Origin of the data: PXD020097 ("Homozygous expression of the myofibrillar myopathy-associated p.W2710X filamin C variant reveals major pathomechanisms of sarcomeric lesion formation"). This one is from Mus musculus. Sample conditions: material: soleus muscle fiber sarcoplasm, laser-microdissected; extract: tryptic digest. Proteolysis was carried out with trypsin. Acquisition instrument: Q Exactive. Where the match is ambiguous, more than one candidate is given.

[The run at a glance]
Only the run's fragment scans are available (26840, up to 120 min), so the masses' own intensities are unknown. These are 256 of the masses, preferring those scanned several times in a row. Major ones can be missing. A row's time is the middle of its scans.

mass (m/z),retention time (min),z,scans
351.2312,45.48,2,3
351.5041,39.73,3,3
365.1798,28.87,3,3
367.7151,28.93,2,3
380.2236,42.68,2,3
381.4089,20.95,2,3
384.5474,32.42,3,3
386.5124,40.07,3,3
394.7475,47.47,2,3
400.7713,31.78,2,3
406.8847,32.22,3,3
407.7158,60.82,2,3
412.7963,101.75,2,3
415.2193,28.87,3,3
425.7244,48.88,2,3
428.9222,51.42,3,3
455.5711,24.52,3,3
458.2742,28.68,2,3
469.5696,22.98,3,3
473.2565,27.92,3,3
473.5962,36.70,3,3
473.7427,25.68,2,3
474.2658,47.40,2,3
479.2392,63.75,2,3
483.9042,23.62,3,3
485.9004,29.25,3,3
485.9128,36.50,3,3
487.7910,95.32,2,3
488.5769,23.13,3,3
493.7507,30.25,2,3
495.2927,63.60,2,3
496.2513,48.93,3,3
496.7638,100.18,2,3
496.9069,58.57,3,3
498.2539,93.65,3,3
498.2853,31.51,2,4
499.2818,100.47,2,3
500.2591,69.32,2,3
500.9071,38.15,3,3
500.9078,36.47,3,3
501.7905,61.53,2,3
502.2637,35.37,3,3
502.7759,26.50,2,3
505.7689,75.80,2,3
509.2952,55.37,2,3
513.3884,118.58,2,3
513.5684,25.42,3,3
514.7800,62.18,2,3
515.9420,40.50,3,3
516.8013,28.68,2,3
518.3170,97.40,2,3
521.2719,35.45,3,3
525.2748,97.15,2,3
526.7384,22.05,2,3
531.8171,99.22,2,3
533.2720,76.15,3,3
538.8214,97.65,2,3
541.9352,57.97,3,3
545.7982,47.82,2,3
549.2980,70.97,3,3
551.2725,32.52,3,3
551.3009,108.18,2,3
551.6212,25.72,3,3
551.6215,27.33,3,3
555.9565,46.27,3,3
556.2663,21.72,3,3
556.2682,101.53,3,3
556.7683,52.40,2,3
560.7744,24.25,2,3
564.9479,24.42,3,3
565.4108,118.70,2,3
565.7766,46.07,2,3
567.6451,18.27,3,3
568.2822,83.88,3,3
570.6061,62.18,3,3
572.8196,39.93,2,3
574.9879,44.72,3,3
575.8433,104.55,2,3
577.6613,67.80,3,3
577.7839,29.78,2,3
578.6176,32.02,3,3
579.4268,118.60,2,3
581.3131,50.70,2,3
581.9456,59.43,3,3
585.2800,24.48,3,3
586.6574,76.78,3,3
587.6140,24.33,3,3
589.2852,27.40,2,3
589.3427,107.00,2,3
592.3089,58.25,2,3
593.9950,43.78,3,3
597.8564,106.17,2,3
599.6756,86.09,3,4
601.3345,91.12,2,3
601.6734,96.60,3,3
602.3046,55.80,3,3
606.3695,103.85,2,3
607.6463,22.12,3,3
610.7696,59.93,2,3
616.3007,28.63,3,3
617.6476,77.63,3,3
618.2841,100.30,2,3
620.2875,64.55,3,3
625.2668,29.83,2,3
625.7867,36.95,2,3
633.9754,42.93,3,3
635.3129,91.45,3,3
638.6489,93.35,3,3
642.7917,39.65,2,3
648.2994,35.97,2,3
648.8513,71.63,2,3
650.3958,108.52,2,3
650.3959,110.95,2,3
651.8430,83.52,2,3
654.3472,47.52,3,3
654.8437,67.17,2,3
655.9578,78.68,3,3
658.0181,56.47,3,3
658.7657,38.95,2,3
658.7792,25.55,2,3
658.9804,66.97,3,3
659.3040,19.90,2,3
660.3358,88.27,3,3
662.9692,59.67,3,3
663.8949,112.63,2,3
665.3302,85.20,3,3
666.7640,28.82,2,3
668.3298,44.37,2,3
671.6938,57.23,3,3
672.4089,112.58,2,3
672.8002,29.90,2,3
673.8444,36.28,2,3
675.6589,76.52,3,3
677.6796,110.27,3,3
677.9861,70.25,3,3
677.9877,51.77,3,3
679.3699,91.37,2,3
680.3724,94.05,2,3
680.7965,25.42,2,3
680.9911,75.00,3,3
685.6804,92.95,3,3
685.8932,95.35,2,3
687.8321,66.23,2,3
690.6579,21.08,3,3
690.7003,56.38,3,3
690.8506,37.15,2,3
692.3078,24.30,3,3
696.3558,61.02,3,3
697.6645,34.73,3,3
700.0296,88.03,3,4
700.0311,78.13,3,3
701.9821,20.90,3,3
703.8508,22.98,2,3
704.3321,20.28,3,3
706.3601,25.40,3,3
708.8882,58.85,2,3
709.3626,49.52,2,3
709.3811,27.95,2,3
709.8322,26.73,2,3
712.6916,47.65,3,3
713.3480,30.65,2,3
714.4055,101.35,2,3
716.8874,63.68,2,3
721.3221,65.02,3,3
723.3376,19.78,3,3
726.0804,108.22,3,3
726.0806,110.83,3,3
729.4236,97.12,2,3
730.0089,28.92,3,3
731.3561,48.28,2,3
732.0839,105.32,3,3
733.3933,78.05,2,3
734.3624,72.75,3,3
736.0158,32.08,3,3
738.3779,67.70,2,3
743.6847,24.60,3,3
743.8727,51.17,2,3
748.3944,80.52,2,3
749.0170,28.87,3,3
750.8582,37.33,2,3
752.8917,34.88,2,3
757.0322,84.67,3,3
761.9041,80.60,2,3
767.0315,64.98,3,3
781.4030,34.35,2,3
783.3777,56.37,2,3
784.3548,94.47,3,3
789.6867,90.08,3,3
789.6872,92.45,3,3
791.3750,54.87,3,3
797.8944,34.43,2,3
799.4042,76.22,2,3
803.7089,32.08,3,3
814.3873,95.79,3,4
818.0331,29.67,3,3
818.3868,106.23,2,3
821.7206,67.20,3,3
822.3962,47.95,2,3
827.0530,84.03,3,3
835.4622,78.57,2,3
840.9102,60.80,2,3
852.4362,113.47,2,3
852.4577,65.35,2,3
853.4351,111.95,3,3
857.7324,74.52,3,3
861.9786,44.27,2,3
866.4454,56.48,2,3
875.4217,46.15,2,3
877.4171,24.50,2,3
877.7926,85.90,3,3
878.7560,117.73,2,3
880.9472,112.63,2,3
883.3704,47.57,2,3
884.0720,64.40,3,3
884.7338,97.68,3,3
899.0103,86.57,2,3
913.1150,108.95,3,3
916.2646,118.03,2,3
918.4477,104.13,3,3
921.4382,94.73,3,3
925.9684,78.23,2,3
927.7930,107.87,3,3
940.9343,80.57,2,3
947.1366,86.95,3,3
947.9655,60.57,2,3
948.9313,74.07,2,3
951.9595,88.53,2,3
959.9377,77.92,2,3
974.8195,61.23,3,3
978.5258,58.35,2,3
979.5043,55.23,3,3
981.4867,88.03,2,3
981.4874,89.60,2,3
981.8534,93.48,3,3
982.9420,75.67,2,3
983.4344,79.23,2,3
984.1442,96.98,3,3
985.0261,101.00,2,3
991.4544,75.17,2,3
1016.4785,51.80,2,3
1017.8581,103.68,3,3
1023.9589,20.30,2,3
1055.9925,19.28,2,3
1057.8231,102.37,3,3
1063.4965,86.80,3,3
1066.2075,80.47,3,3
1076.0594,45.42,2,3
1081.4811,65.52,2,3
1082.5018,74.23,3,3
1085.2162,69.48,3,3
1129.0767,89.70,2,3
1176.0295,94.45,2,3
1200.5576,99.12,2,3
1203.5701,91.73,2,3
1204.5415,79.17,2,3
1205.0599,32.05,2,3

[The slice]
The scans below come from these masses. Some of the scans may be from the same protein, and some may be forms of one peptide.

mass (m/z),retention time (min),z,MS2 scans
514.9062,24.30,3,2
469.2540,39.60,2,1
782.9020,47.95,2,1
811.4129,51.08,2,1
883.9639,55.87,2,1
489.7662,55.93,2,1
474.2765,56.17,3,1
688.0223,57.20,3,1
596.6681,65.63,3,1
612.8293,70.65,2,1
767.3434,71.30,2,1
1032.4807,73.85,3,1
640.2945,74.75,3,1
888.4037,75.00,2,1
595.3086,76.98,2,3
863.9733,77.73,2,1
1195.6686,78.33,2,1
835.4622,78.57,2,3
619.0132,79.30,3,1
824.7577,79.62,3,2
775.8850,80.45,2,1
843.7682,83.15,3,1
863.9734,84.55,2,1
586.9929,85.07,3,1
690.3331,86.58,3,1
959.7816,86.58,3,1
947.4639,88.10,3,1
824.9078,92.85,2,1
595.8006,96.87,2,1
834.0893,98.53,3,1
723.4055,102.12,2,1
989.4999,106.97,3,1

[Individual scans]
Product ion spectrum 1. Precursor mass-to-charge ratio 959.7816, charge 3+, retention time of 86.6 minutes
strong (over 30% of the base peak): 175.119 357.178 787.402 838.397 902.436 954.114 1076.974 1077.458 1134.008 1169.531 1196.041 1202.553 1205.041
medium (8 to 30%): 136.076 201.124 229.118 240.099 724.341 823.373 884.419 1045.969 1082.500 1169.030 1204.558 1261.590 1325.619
Assignment: VEQIAAIAQELNELDYHDAVNVNDR with a calcium ion in place of two protons (+37.947 Da); the site is not settled 40%; another sequence or form 60%
Protein: Alpha-actinin-2 (Actn2, Q9JI91), if the peptide is right
Peak assignments: {"y1": 175.119, "y7": 787.402, "y8": 902.436, "y10": 1202.553, "y18^2+": 1076.974, "y20^2+": 1169.030, "y21^2+": 1204.558, "b2": 229.118, "b3": 357.178, "b18^2+": 1045.969, "y8-H2O": 884.419, "y21-NH3^2+": 1196.041, "a2": 201.124, "precursor-NH3^3+": 954.114, "Y immonium": 136.076}

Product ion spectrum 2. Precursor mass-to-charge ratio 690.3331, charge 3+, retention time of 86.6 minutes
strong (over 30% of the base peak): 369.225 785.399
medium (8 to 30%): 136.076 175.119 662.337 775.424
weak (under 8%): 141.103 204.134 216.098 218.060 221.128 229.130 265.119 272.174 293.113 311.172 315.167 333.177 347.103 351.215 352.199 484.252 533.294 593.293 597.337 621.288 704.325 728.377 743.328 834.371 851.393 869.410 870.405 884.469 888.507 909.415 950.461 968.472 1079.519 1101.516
Assignment: YETNLTFVGC(cam)VGMLDPPR 99%
Protein: Sarcoplasmic/endoplasmic reticulum calcium ATPase 2 (Atp2a2, O55143)
Peak assignments: {"y1": 175.119, "y2": 272.174, "y3": 369.225, "y4": 484.252, "y5": 597.337, "y6": 728.377, "y7": 785.399, "y8": 884.469, "y10": 1101.516, "b2": 293.113, "b5": 621.288, "b7": 869.410, "b8": 968.472, "y3-H2O": 351.215, "y3-NH3": 352.199, "b6-H2O": 704.325, "b7-H2O": 851.393, "b8-H2O": 950.461, "a2": 265.119, "a5": 593.293, "internal TN": 216.098, "internal GC(cam)": 218.060, "Y immonium": 136.076}

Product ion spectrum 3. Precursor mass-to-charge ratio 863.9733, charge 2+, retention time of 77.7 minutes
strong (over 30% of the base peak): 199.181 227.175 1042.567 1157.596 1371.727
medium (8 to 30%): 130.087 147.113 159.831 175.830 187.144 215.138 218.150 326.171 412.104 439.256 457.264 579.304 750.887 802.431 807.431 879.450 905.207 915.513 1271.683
Assignment: LLETIDQLH(cam)LEFAK 55%; LLETIDQLHLE(cam)FAK 10%; another sequence or form 35%
The site of the modification is ambiguous.
Protein: Alpha-actinin-2 (Actn2, Q9JI91), if the peptide is right
Peak assignments for the leading candidate: {"y1": 147.113, "y2": 218.150, "y8": 1042.567, "y9": 1157.596, "y9^2+": 579.304, "y11": 1371.727, "y12^2+": 750.887, "y13^2+": 807.431, "b2": 227.175, "b4": 457.264, "y1-NH3": 130.087, "b4-H2O": 439.256, "a2": 199.181, "internal TI-CO": 187.144, "internal TI": 215.138}

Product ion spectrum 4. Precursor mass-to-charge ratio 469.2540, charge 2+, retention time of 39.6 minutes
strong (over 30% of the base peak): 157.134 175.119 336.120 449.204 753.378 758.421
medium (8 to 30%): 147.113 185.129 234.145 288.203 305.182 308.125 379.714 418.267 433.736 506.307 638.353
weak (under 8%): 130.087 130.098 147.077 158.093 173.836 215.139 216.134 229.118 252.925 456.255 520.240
Assignment: ALD(cam)YIASK 30%; another sequence or form 70%
Protein: Alpha-actinin-2 (Actn2, Q9JI91), if the peptide is right
Peak assignments: {"y1": 147.113, "y2": 234.145, "y3": 305.182, "y4": 418.267, "y6": 753.378, "y7^2+": 433.736, "b2": 185.129, "b4": 520.240, "y1-NH3": 130.087, "y2-H2O": 216.134, "a2": 157.134, "internal D(cam)Y-CO": 308.125, "internal D(cam)Y": 336.120, "internal LD(cam)Y": 449.204}

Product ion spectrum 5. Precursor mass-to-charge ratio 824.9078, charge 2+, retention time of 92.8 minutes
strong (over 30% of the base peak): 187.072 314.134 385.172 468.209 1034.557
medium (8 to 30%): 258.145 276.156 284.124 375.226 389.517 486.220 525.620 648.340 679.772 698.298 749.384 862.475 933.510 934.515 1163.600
Assignment: (fo)-VGEATETALTC(cam)LVEK 90%
Protein: Sarcoplasmic/endoplasmic reticulum calcium ATPase 2 (Atp2a2, O55143) (or a close relative)
Peak assignments: {"y2": 276.156, "y3": 375.226, "y5": 648.340, "y6": 749.384, "y7": 862.475, "y8": 933.510, "y9": 1034.557, "y10": 1163.600, "b3": 314.134, "b4": 385.172, "b5": 486.220, "y2-H2O": 258.145, "b5-H2O": 468.209, "b7-H2O": 698.298, "internal GE": 187.072}

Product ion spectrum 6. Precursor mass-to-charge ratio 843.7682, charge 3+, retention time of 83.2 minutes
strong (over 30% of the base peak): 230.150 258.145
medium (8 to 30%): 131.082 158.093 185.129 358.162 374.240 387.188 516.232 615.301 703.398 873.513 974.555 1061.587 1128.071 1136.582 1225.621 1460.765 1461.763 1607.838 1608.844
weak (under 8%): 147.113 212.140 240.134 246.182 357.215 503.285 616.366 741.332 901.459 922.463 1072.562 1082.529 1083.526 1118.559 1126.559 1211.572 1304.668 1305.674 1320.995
Assignment: (cam)-TVEEVLGHFGVNESTGLSLEQVK 75%; another sequence or form 25%
Protein: Sarcoplasmic/endoplasmic reticulum calcium ATPase 2 (Atp2a2, O55143), if the peptide is right
Peak assignments: {"y1": 147.113, "y2": 246.182, "y3": 374.240, "y4": 503.285, "y5": 616.366, "y6": 703.398, "y8": 873.513, "y9": 974.555, "y10": 1061.587, "y12": 1304.668, "y14": 1460.765, "y15": 1607.838, "y17^2+": 901.459, "y21^2+": 1136.582, "b2": 258.145, "b3": 387.188, "b4": 516.232, "b5": 615.301, "b8": 922.463, "b10": 1126.559, "b11": 1225.621, "y3-NH3": 357.215, "y21-NH3^2+": 1128.071, "b2-H2O": 240.134, "a1": 131.082, "a2": 230.150, "internal VEE": 358.162, "y12 isotope": 1305.674, "y14 isotope": 1461.763, "y15 isotope": 1608.844}

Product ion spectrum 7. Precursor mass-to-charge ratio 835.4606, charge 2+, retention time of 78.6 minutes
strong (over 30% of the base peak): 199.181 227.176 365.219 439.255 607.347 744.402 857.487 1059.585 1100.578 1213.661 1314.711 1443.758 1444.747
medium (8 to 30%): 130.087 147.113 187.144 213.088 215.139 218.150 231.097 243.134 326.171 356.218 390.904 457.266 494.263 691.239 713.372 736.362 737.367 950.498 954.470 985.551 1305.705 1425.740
Assignment: LLETIDQLHLEFAK 99%
Protein: Alpha-actinin-2 (Actn2, Q9JI91)
Peak assignments: {"y1": 147.113, "y2": 218.150, "y3": 365.219, "y4": 494.263, "y5": 607.347, "y6": 744.402, "y7": 857.487, "y8": 985.551, "y9": 1100.578, "y10": 1213.661, "y11": 1314.711, "y12": 1443.758, "b2": 227.176, "b3": 356.218, "b4": 457.266, "b11": 1305.705, "y1-NH3": 130.087, "y12-H2O": 1425.740, "y12-H2O^2+": 713.372, "b4-H2O": 439.255, "a2": 199.181, "internal TI-CO": 187.144, "internal ET-H2O": 213.088, "internal TI": 215.139, "internal ET": 231.097, "internal LE": 243.134}

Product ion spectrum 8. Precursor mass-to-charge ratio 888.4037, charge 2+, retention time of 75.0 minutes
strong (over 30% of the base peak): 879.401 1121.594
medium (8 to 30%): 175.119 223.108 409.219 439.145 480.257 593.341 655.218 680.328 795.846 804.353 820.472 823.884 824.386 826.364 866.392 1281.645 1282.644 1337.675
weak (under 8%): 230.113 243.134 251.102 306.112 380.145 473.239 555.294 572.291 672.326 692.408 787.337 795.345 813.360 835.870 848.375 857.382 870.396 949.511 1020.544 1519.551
Assignment: ETADTDTAEQVIASFR with a sodium ion in place of a proton (+21.982 Da) (unlocalised) 90%
Protein: Alpha-actinin-2 (Actn2, Q9JI91)
Peak assignments: {"y1": 175.119, "y3": 409.219, "y4": 480.257, "y5": 593.341, "y6": 692.408, "y7": 820.472, "y8": 949.511, "y9": 1020.544, "y10": 1121.594, "y12": 1337.675, "y15^2+": 823.884, "b4": 439.145, "b6": 655.218, "precursor-H2O^2+": 879.401, "y15^2+ isotope": 824.386}

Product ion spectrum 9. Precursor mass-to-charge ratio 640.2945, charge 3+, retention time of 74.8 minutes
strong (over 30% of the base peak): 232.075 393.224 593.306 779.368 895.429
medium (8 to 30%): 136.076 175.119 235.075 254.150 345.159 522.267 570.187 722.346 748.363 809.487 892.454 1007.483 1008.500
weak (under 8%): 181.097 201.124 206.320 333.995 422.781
Assignment: AC(cam)LISM(ox)GYDLGEAEFAR 99%
Protein: Alpha-actinin-2 (Actn2, Q9JI91)
Peak assignments: {"y1": 175.119, "y3": 393.224, "y4": 522.267, "y5": 593.306, "y6": 722.346, "y7": 779.368, "y8": 892.454, "y9": 1007.483, "b2": 232.075, "b3": 345.159, "internal IS": 201.124, "internal SM(ox)": 235.075, "Y immonium": 136.076}

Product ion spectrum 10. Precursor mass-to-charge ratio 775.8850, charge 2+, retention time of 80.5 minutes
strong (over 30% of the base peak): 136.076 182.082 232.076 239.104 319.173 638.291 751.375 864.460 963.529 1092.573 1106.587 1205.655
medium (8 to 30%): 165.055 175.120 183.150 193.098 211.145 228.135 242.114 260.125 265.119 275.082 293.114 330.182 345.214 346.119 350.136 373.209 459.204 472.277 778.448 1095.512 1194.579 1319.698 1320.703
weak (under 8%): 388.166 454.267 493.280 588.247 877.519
Assignment: AC(cam)NLEVILGFDGSR 99%
Protein: Collagen alpha-3(VI) chain (Col6a3, E9PWQ3)
Peak assignments: {"y1": 175.120, "y3": 319.173, "y6": 638.291, "y7": 751.375, "y8": 864.460, "y9": 963.529, "y10": 1092.573, "y11": 1205.655, "y12": 1319.698, "b2": 232.076, "b3": 346.119, "b4": 459.204, "b5": 588.247, "internal NL": 228.135, "internal C(cam)N": 275.082, "internal C(cam)NL": 388.166, "y12 isotope": 1320.703}

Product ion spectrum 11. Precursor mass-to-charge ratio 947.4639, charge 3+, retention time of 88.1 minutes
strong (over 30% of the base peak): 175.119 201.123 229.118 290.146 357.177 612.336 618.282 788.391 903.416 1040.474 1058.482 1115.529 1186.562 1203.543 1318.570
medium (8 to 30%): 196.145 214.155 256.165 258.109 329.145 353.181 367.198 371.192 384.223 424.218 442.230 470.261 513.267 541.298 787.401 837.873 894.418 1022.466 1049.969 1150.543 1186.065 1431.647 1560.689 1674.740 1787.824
Assignment: VEQIAAIAQELNELDYHDAVNVN(deam)DR 90%; VEQIAAIAQELNELDYHDAVN(deam)VNDR 5%
The site of the modification is ambiguous.
Protein: Alpha-actinin-2 (Actn2, Q9JI91)
Peak assignments for the leading candidate: {"y1": 175.119, "y2": 290.146, "y5": 618.282, "y7": 788.391, "y8": 903.416, "y9": 1040.474, "y10": 1203.543, "y11": 1318.570, "y12": 1431.647, "y13": 1560.689, "y14": 1674.740, "y14^2+": 837.873, "y15": 1787.824, "y15^2+": 894.418, "y18^2+": 1058.482, "y20^2+": 1150.543, "y21^2+": 1186.065, "b2": 229.118, "b3": 357.177, "b4": 470.261, "b5": 541.298, "b6": 612.336, "y9-H2O": 1022.466, "y18-NH3^2+": 1049.969, "a2": 201.123, "internal IAA": 256.165, "internal EQ": 258.109, "internal AQE": 329.145, "internal EQI-H2O": 353.181, "internal EQI": 371.192, "internal QIAA": 384.223, "internal EQIA": 442.230, "y21^2+ isotope": 1186.562}

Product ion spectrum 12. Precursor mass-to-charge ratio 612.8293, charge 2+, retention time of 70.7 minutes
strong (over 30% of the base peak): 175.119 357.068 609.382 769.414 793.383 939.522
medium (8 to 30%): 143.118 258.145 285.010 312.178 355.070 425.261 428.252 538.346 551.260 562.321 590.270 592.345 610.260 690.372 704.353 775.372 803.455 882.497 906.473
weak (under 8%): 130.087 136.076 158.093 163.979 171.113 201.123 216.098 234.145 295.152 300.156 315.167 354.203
Assignment: DGLGLC(cam)ALIHR 99%
Protein: Alpha-actinin-2 (Actn2, Q9JI91)
Peak assignments: {"y1": 175.119, "y2": 312.178, "y3": 425.261, "y4": 538.346, "y5": 609.382, "y6": 769.414, "y7": 882.497, "y8": 939.522, "y1-NH3": 158.093, "y2-NH3": 295.152, "a3": 258.145, "internal GL-CO": 143.118, "internal GL": 171.113}

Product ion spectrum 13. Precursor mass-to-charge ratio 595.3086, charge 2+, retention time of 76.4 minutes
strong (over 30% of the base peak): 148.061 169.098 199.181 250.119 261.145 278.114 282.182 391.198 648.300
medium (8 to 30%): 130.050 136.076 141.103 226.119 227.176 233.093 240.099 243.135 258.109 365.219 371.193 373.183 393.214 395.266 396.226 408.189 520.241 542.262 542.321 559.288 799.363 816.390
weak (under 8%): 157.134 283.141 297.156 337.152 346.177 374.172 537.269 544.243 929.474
Assignment: NYLEQPAILE 99%
Protein: a variant or close relative of Sarcoplasmic/endoplasmic reticulum calcium ATPase 2 (Atp2a2, O55143)
Peak assignments: {"y1": 148.061, "y2": 261.145, "y5": 542.321, "b2": 278.114, "b3": 391.198, "b4": 520.241, "b5": 648.300, "b7": 816.390, "b8": 929.474, "y1-H2O": 130.050, "y2-H2O": 243.135, "b3-H2O": 373.183, "b3-NH3": 374.172, "b7-NH3": 799.363, "a2": 250.119, "internal PA-CO": 141.103, "internal PA": 169.098, "internal IL-CO": 199.181, "internal QP": 226.119, "internal IL": 227.176, "internal EQ-H2O": 240.099, "internal EQ": 258.109, "internal PAI": 282.182, "internal QPA": 297.156, "internal LEQ": 371.193, "internal PAIL": 395.266, "Y immonium": 136.076}

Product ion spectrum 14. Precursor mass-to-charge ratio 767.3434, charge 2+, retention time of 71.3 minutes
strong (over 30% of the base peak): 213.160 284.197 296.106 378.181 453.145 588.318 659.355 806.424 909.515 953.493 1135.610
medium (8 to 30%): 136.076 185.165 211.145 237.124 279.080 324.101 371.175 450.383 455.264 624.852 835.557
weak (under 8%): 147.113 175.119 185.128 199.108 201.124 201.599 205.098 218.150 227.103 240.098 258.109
Assignment: C(cam)YEQFFAPIC(cam)AK 99%
Protein: LIM domain-binding protein 3 (Ldb3, Q9JKS4)
Peak assignments: {"y1": 147.113, "y2": 218.150, "y3": 378.181, "y5": 588.318, "y6": 659.355, "y7": 806.424, "y8": 953.493, "b2": 324.101, "b3": 453.145, "y2-NH3": 201.124, "a2": 296.106, "internal PI": 211.145, "internal EQ-H2O": 240.098, "internal EQ": 258.109, "internal PIC(cam)": 371.175, "Y immonium": 136.076}

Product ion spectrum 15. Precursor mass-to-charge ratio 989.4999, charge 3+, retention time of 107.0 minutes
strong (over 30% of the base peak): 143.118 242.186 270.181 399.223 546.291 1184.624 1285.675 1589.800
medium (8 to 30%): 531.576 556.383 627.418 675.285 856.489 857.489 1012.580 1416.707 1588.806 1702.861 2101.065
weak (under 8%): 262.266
Assignment: (cam)-IVEFLQSFDEITAMTGDGVNDAPALKK 40%; another sequence or form 60%
Protein: Sarcoplasmic/endoplasmic reticulum calcium ATPase 2 (Atp2a2, O55143), if the peptide is right
Peak assignments: {"y5": 556.383, "y6": 627.418, "y8": 856.489, "y10": 1012.580, "y12": 1184.624, "y13": 1285.675, "y14": 1416.707, "y16": 1588.806, "b2": 270.181, "b3": 399.223, "b4": 546.291, "a1": 143.118, "a2": 242.186, "y16 isotope": 1589.800}

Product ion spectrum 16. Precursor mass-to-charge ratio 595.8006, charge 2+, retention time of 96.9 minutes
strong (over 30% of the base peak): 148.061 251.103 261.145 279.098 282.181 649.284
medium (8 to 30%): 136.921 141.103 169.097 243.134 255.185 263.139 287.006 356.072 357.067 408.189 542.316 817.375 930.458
Relative to scan 13, this peptide measures about 0.98 Da heavier. The peaks in common include scan 13's y1, y2 and y5. Moved by the same mass: scan 13's b2 to 279.098, b5 to 649.284, b7 to 817.375, b8 to 930.458.
Assignment: N(deam)YLEQPAILE 98%
Protein: a variant or close relative of Sarcoplasmic/endoplasmic reticulum calcium ATPase 2 (Atp2a2, O55143)
Peak assignments: {"y1": 148.061, "y2": 261.145, "y5": 542.316, "b2": 279.098, "b5": 649.284, "b7": 817.375, "b8": 930.458, "y2-H2O": 243.134, "a2": 251.103, "internal PA-CO": 141.103, "internal PA": 169.097, "internal PAI": 282.181}

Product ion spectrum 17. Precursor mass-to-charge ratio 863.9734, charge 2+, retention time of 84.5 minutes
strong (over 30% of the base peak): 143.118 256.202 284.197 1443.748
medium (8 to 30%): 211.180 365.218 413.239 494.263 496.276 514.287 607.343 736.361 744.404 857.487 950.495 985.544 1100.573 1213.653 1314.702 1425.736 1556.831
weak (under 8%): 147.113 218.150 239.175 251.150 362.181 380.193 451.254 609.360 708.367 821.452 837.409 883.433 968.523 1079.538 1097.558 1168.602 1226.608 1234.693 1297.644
Against scan 7, the neutral mass is about 57.03 Da heavier. The peaks in common include scan 7's y5, y6, y7, y8, y9, y10, y11 and y12. Moved by the same mass: scan 7's b2 to 284.197, b3 to 413.239, b4 to 514.287.
Assignment: (cam)-LLETIDQLHLEFAK 80%; another sequence or form 20%
Protein: Alpha-actinin-2 (Actn2, Q9JI91), if the peptide is right
Peak assignments: {"y1": 147.113, "y2": 218.150, "y3": 365.218, "y4": 494.263, "y5": 607.343, "y6": 744.404, "y7": 857.487, "y8": 985.544, "y9": 1100.573, "y10": 1213.653, "y11": 1314.702, "y12": 1443.748, "y13": 1556.831, "b2": 284.197, "b3": 413.239, "b4": 514.287, "y8-NH3": 968.523, "y12-H2O": 1425.736, "b4-H2O": 496.276, "b5-H2O": 609.360, "a1": 143.118, "a2": 256.202, "internal LH": 251.150, "internal HLE-H2O": 362.181, "internal HLE": 380.193}

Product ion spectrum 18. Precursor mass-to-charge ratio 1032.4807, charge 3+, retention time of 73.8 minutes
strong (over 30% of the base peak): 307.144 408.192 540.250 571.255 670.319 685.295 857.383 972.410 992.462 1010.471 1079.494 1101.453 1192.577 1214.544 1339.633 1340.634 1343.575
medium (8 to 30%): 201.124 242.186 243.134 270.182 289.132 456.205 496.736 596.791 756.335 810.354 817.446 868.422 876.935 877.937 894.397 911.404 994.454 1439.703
Assignment: no peptide assigned

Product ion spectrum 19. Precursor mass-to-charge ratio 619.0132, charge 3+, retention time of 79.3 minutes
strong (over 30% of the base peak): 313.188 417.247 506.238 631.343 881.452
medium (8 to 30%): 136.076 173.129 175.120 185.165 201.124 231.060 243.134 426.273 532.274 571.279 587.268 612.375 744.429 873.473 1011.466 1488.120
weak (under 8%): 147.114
Assignment: GVK(fo)LVSIGAEEIVDGNVK 60%; (fo)-GVKLVSIGAEEIVDGNVK 30%
The site of the modification is ambiguous.
Protein: Alpha-actinin-2 (Actn2, Q9JI91) (or a close relative)
Peak assignments for the leading candidate: {"y1": 147.114, "y4": 417.247, "y5": 532.274, "y6": 631.343, "y7": 744.429, "y8": 873.473, "b3": 313.188, "b4": 426.273, "b6": 612.375, "internal SI-CO": 173.129, "internal SI": 201.124, "internal EI": 243.134}

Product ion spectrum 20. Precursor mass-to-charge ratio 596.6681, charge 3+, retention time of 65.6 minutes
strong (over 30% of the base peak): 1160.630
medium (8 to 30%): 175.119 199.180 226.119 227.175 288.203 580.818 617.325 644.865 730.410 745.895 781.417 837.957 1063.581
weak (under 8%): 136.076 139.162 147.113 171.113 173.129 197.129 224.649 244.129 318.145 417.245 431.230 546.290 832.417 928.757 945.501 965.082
Assignment: unidentified

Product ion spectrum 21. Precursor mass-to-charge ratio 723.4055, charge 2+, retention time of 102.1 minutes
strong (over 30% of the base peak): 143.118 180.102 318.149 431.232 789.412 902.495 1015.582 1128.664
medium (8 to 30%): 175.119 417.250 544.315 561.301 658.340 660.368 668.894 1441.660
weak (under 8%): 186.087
Assignment: (cam)-LM(ox)LLLEVISGER 85%; another sequence or form 15%
Protein: Alpha-actinin-2 (Actn2, Q9JI91) (or a close relative)
Peak assignments: {"y1": 175.119, "y5": 561.301, "y6": 660.368, "y7": 789.412, "y8": 902.495, "y9": 1015.582, "y10": 1128.664, "b2": 318.149, "b3": 431.232, "b4": 544.315, "a1": 143.118}

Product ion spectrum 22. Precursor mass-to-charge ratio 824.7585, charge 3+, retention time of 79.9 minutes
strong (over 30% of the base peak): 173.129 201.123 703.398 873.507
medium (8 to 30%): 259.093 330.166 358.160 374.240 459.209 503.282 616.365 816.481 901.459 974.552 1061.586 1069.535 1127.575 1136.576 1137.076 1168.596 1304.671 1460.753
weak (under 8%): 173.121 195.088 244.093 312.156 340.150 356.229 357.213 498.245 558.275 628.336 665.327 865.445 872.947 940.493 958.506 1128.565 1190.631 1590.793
Assignment: TVEEVLGHFGVNESTGLSLEQVK 99%
Protein: Sarcoplasmic/endoplasmic reticulum calcium ATPase 2 (Atp2a2, O55143)
Peak assignments: {"y3": 374.240, "y4": 503.282, "y5": 616.365, "y6": 703.398, "y7": 816.481, "y8": 873.507, "y9": 974.552, "y10": 1061.586, "y11": 1190.631, "y12": 1304.671, "y14": 1460.753, "y16^2+": 872.947, "y17^2+": 901.459, "y21^2+": 1136.576, "b2": 201.123, "b3": 330.166, "b4": 459.209, "b5": 558.275, "b8": 865.445, "b10": 1069.535, "b11": 1168.596, "y3-H2O": 356.229, "y3-NH3": 357.213, "y15-NH3": 1590.793, "y21-H2O^2+": 1127.575, "b3-H2O": 312.156, "a2": 173.129, "internal GH": 195.088, "internal NE": 244.093, "internal EE": 259.093, "internal VEE-H2O": 340.150, "internal VEE": 358.160, "y21^2+ isotope": 1137.076}

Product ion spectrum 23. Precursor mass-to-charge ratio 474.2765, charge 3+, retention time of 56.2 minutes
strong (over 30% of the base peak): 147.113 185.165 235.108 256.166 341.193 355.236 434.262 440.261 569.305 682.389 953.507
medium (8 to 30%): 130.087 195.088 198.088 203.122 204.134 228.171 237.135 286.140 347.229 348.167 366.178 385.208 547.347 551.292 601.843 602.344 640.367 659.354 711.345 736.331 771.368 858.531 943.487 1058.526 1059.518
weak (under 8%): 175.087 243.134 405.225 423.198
Assignment: (fo)-VKVLGDVIEVHGK 65%; VK(fo)VLGDVIEVHGK 25%
The site of the modification is ambiguous.
Protein: Alpha-crystallin B chain (Cryab, P23927)
Peak assignments for the leading candidate: {"y1": 147.113, "y2": 204.134, "y3": 341.193, "y4": 440.261, "y5": 569.305, "y6": 682.389, "y9": 953.507, "b2": 256.166, "b3": 355.236, "b6": 640.367, "y1-NH3": 130.087, "y5-H2O": 551.292, "a2": 228.171, "internal HG": 195.088, "internal VH": 237.135, "internal IE": 243.134, "internal LGD": 286.140, "internal EVH-H2O": 348.167, "internal EVH": 366.178, "internal VLGD": 385.208, "internal EVHG": 423.198}

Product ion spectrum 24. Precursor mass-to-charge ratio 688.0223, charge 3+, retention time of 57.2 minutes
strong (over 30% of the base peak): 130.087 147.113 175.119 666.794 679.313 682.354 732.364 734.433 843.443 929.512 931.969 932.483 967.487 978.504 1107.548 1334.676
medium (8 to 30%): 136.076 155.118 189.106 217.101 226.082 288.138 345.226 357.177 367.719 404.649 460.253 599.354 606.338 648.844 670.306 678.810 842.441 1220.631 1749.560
Assignment: KAGTQIENIEEDFRNGLK 99%
Protein: Alpha-actinin-2 (Actn2, Q9JI91) (or a close relative)
Peak assignments: {"y1": 147.113, "y6": 734.433, "y6^2+": 367.719, "y8": 978.504, "y9": 1107.548, "y10": 1220.631, "y11": 1334.676, "y12^2+": 732.364, "y16^2+": 931.969, "y17^2+": 967.487, "b6": 599.354, "b8": 842.441, "y1-NH3": 130.087, "precursor-NH3^3+": 682.354, "internal IEN": 357.177, "b8 isotope": 843.443}

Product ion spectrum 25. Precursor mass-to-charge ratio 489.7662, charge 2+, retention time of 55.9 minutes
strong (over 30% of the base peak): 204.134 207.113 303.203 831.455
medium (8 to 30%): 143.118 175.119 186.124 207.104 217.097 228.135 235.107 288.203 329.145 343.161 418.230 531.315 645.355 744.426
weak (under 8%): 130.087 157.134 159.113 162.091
Assignment: unknown

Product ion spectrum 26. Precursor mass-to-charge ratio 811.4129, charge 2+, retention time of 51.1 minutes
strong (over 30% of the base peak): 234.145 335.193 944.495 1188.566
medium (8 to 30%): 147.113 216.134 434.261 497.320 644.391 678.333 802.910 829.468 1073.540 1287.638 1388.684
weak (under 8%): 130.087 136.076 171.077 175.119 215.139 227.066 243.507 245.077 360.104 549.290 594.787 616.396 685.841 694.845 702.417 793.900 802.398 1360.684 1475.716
Assignment: (cam)-RIGIFGQDEDVTSK 55%; another sequence or form 45%
Protein: Sarcoplasmic/endoplasmic reticulum calcium ATPase 2 (Atp2a2, O55143), if the peptide is right
Peak assignments: {"y1": 147.113, "y2": 234.145, "y3": 335.193, "y4": 434.261, "y5": 549.290, "y6": 678.333, "b4": 497.320, "b5": 644.391, "b7": 829.468, "b8": 944.495, "b9": 1073.540, "b10": 1188.566, "b10^2+": 594.787, "b11": 1287.638, "b12": 1388.684, "b12^2+": 694.845, "b13": 1475.716, "y1-NH3": 130.087, "y2-H2O": 216.134, "b12-H2O^2+": 685.841, "a5": 616.396, "a12": 1360.684, "internal DE-H2O": 227.066, "internal DE": 245.077, "internal DED": 360.104}

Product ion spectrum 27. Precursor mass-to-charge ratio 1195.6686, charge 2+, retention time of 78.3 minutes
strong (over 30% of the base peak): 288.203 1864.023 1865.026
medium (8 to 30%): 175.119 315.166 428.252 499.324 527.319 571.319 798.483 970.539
Assignment: AKDIVPGDIVEIAVGDKVPADIR 90%
Protein: Sarcoplasmic/endoplasmic reticulum calcium ATPase 2 (Atp2a2, O55143)
Peak assignments: {"y1": 175.119, "y2": 288.203, "y5": 571.319, "y7": 798.483, "y9": 970.539, "y18": 1864.023, "b3": 315.166, "b4": 428.252, "b5": 527.319, "a5": 499.324, "y18 isotope": 1865.026}

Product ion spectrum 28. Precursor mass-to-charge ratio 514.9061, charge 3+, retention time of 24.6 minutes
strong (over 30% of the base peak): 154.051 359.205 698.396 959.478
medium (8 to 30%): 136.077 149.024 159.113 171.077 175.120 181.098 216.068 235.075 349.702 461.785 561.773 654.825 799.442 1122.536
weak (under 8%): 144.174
Assignment: SM(ox)SVYC(cam)TPNKPSR 99%
Protein: Sarcoplasmic/endoplasmic reticulum calcium ATPase 2 (Atp2a2, O55143)
Peak assignments: {"y1": 175.120, "y3": 359.205, "y6": 698.396, "y6^2+": 349.702, "y7": 799.442, "y8": 959.478, "y9": 1122.536, "y9^2+": 561.773, "y11^2+": 654.825, "b2": 235.075, "b2-CH4SO": 171.077, "Y immonium": 136.077}

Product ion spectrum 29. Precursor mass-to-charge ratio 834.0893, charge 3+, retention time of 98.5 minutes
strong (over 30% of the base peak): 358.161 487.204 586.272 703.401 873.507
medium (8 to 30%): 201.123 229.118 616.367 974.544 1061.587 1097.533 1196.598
Relative to scan 22, the neutral mass is about 27.99 Da heavier. The peaks in common include that scan's y5, y6, y8, y9 and y10. Moved by the same mass: scan 22's b2 to 229.118, b3 to 358.161, b4 to 487.204, b5 to 586.272, b10 to 1097.533.
Assignment: (fo)-TVEEVLGHFGVNESTGLSLEQVK 90%
Protein: Sarcoplasmic/endoplasmic reticulum calcium ATPase 2 (Atp2a2, O55143)
Peak assignments: {"y5": 616.367, "y6": 703.401, "y8": 873.507, "y9": 974.544, "y10": 1061.587, "b2": 229.118, "b3": 358.161, "b4": 487.204, "b5": 586.272, "b10": 1097.533, "b11": 1196.598, "a2": 201.123}

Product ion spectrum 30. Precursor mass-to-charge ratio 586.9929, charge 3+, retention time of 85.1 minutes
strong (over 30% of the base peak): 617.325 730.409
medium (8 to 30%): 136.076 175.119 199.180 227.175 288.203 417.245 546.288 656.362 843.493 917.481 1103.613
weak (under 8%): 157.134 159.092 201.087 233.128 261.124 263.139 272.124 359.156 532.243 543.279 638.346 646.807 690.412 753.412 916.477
Assignment: ILASDK(fo)PYILAEELR 90%
Protein: Alpha-actinin-2 (Actn2, Q9JI91)
Peak assignments: {"y1": 175.119, "y2": 288.203, "y3": 417.245, "y4": 546.288, "y5": 617.325, "y6": 730.409, "y7": 843.493, "y9": 1103.613, "b2": 227.175, "b6": 656.362, "b7": 753.412, "b8": 916.477, "b6-H2O": 638.346, "a2": 199.180, "internal AE": 201.087, "internal PY-CO": 233.128, "internal PY": 261.124, "internal DK(fo)": 272.124, "internal SDK(fo)": 359.156, "internal DK(fo)PY": 532.243, "Y immonium": 136.076}

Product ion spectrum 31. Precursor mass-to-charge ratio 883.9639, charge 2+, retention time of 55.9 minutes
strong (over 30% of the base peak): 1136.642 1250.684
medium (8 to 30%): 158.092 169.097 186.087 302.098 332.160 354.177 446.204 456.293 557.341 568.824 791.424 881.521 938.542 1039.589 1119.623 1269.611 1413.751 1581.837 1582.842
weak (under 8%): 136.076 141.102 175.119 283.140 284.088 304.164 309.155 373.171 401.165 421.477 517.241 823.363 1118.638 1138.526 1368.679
Assignment: (cam)-GAPAYNPTGPQVTPLAR 70%; another sequence or form 30%
Protein: LIM domain-binding protein 3 (Ldb3, Q9JKS4), if the peptide is right
Peak assignments: {"y1": 175.119, "y4": 456.293, "y5": 557.341, "y8": 881.521, "y9": 938.542, "y10": 1039.589, "y11": 1136.642, "y11^2+": 568.824, "y12": 1250.684, "y13": 1413.751, "y15": 1581.837, "y15^2+": 791.424, "b2": 186.087, "b3": 283.140, "b4": 354.177, "b5": 517.241, "y11-H2O": 1118.638, "y11-NH3": 1119.623, "a2": 158.092, "internal AP-CO": 141.102, "internal AP": 169.097, "internal PAY": 332.160, "internal PAYN": 446.204, "Y immonium": 136.076, "y15 isotope": 1582.842}

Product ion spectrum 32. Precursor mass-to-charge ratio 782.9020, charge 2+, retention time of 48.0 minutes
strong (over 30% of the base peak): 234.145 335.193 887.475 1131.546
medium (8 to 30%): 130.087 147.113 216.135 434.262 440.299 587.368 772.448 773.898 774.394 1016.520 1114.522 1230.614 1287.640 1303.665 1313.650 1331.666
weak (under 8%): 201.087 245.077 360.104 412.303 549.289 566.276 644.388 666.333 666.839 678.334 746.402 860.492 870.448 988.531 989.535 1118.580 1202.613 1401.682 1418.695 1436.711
Assignment: RIGIFGQDEDVTSK 99%
Protein: Sarcoplasmic/endoplasmic reticulum calcium ATPase 2 (Atp2a2, O55143)
Peak assignments: {"y1": 147.113, "y2": 234.145, "y3": 335.193, "y4": 434.262, "y5": 549.289, "y6": 678.334, "b4": 440.299, "b5": 587.368, "b6": 644.388, "b7": 772.448, "b8": 887.475, "b9": 1016.520, "b10": 1131.546, "b10^2+": 566.276, "b11": 1230.614, "b12": 1331.666, "b12^2+": 666.333, "b13": 1418.695, "y1-NH3": 130.087, "y2-H2O": 216.135, "b8-NH3": 870.448, "b10-NH3": 1114.522, "b12-H2O": 1313.650, "a4": 412.303, "a11": 1202.613, "a12": 1303.665, "precursor-H2O^2+": 773.898, "precursor-NH3^2+": 774.394, "internal DE": 245.077, "internal DED": 360.104, "b12^2+ isotope": 666.839}

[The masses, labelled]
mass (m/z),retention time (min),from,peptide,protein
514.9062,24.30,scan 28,SM(ox)SVYC(cam)TPNKPSR,Atp2a2
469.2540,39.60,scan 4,ALD(cam)YIASK (only a guess),"Actn2, if the peptide is right"
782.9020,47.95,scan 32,RIGIFGQDEDVTSK,Atp2a2
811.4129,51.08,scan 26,(cam)-RIGIFGQDEDVTSK (uncertain),"Atp2a2, if the peptide is right"
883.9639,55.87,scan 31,(cam)-GAPAYNPTGPQVTPLAR (uncertain),"Ldb3, if the peptide is right"
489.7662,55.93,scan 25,unknown,-
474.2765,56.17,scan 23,(fo)-VKVLGDVIEVHGK (site uncertain),Cryab
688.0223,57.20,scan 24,KAGTQIENIEEDFRNGLK,Actn2 (or a close relative)
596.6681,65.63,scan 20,unknown,-
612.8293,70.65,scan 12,DGLGLC(cam)ALIHR,Actn2
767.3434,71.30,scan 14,C(cam)YEQFFAPIC(cam)AK,Ldb3
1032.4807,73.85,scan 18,unknown,-
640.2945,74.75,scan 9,AC(cam)LISM(ox)GYDLGEAEFAR,Actn2
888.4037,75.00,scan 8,"ETADTDTAEQVIASFR and a sodium ion in place of a proton (+21.982 Da), position not fixed by the fragments",Actn2
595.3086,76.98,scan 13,NYLEQPAILE,a variant or close relative of Atp2a2
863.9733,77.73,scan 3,LLETIDQLH(cam)LEFAK (uncertain),"Actn2, if the peptide is right"
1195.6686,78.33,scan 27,AKDIVPGDIVEIAVGDKVPADIR,Atp2a2
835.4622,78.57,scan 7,LLETIDQLHLEFAK,Actn2
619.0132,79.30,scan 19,GVK(fo)LVSIGAEEIVDGNVK (site uncertain),Actn2 (or a close relative)
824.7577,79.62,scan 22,TVEEVLGHFGVNESTGLSLEQVK,Atp2a2
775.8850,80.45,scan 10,AC(cam)NLEVILGFDGSR,Col6a3
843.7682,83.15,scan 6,(cam)-TVEEVLGHFGVNESTGLSLEQVK (uncertain),"Atp2a2, if the peptide is right"
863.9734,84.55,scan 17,(cam)-LLETIDQLHLEFAK (uncertain),"Actn2, if the peptide is right"
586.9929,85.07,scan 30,ILASDK(fo)PYILAEELR,Actn2
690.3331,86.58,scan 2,YETNLTFVGC(cam)VGMLDPPR,Atp2a2
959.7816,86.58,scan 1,VEQIAAIAQELNELDYHDAVNVNDR with a calcium ion in place of two protons (+37.947 Da); the site is not settled (only a guess),"Actn2, if the peptide is right"
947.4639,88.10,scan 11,VEQIAAIAQELNELDYHDAVNVN(deam)DR (site uncertain),Actn2
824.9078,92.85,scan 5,(fo)-VGEATETALTC(cam)LVEK,Atp2a2 (or a close relative)
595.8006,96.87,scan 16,N(deam)YLEQPAILE,a variant or close relative of Atp2a2
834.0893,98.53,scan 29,(fo)-TVEEVLGHFGVNESTGLSLEQVK,Atp2a2
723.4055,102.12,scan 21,(cam)-LM(ox)LLLEVISGER,Actn2 (or a close relative)
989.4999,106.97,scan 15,(cam)-IVEFLQSFDEITAMTGDGVNDAPALKK (only a guess),"Atp2a2, if the peptide is right"

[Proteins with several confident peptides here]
- Scans 2, 5, 13, 16, 22, 27, 28, 29 and 32: 7 peptides of Sarcoplasmic/endoplasmic reticulum calcium ATPase 2 (Atp2a2, O55143) or of its close relatives. Scans 6, 15 and 26 may belong here too.
- Scans 7, 8, 9, 11, 12, 19, 21, 24 and 30: 9 peptides of Alpha-actinin-2 (Actn2, Q9JI91). These scans cover residues 54-83, 111-128, 182-192, 458-482, 510-523, 780-796 and 821-851 of its 894 residues. 3 of the peptides could also come from a close relative. Scans 1, 3, 4 and 17 may belong here too.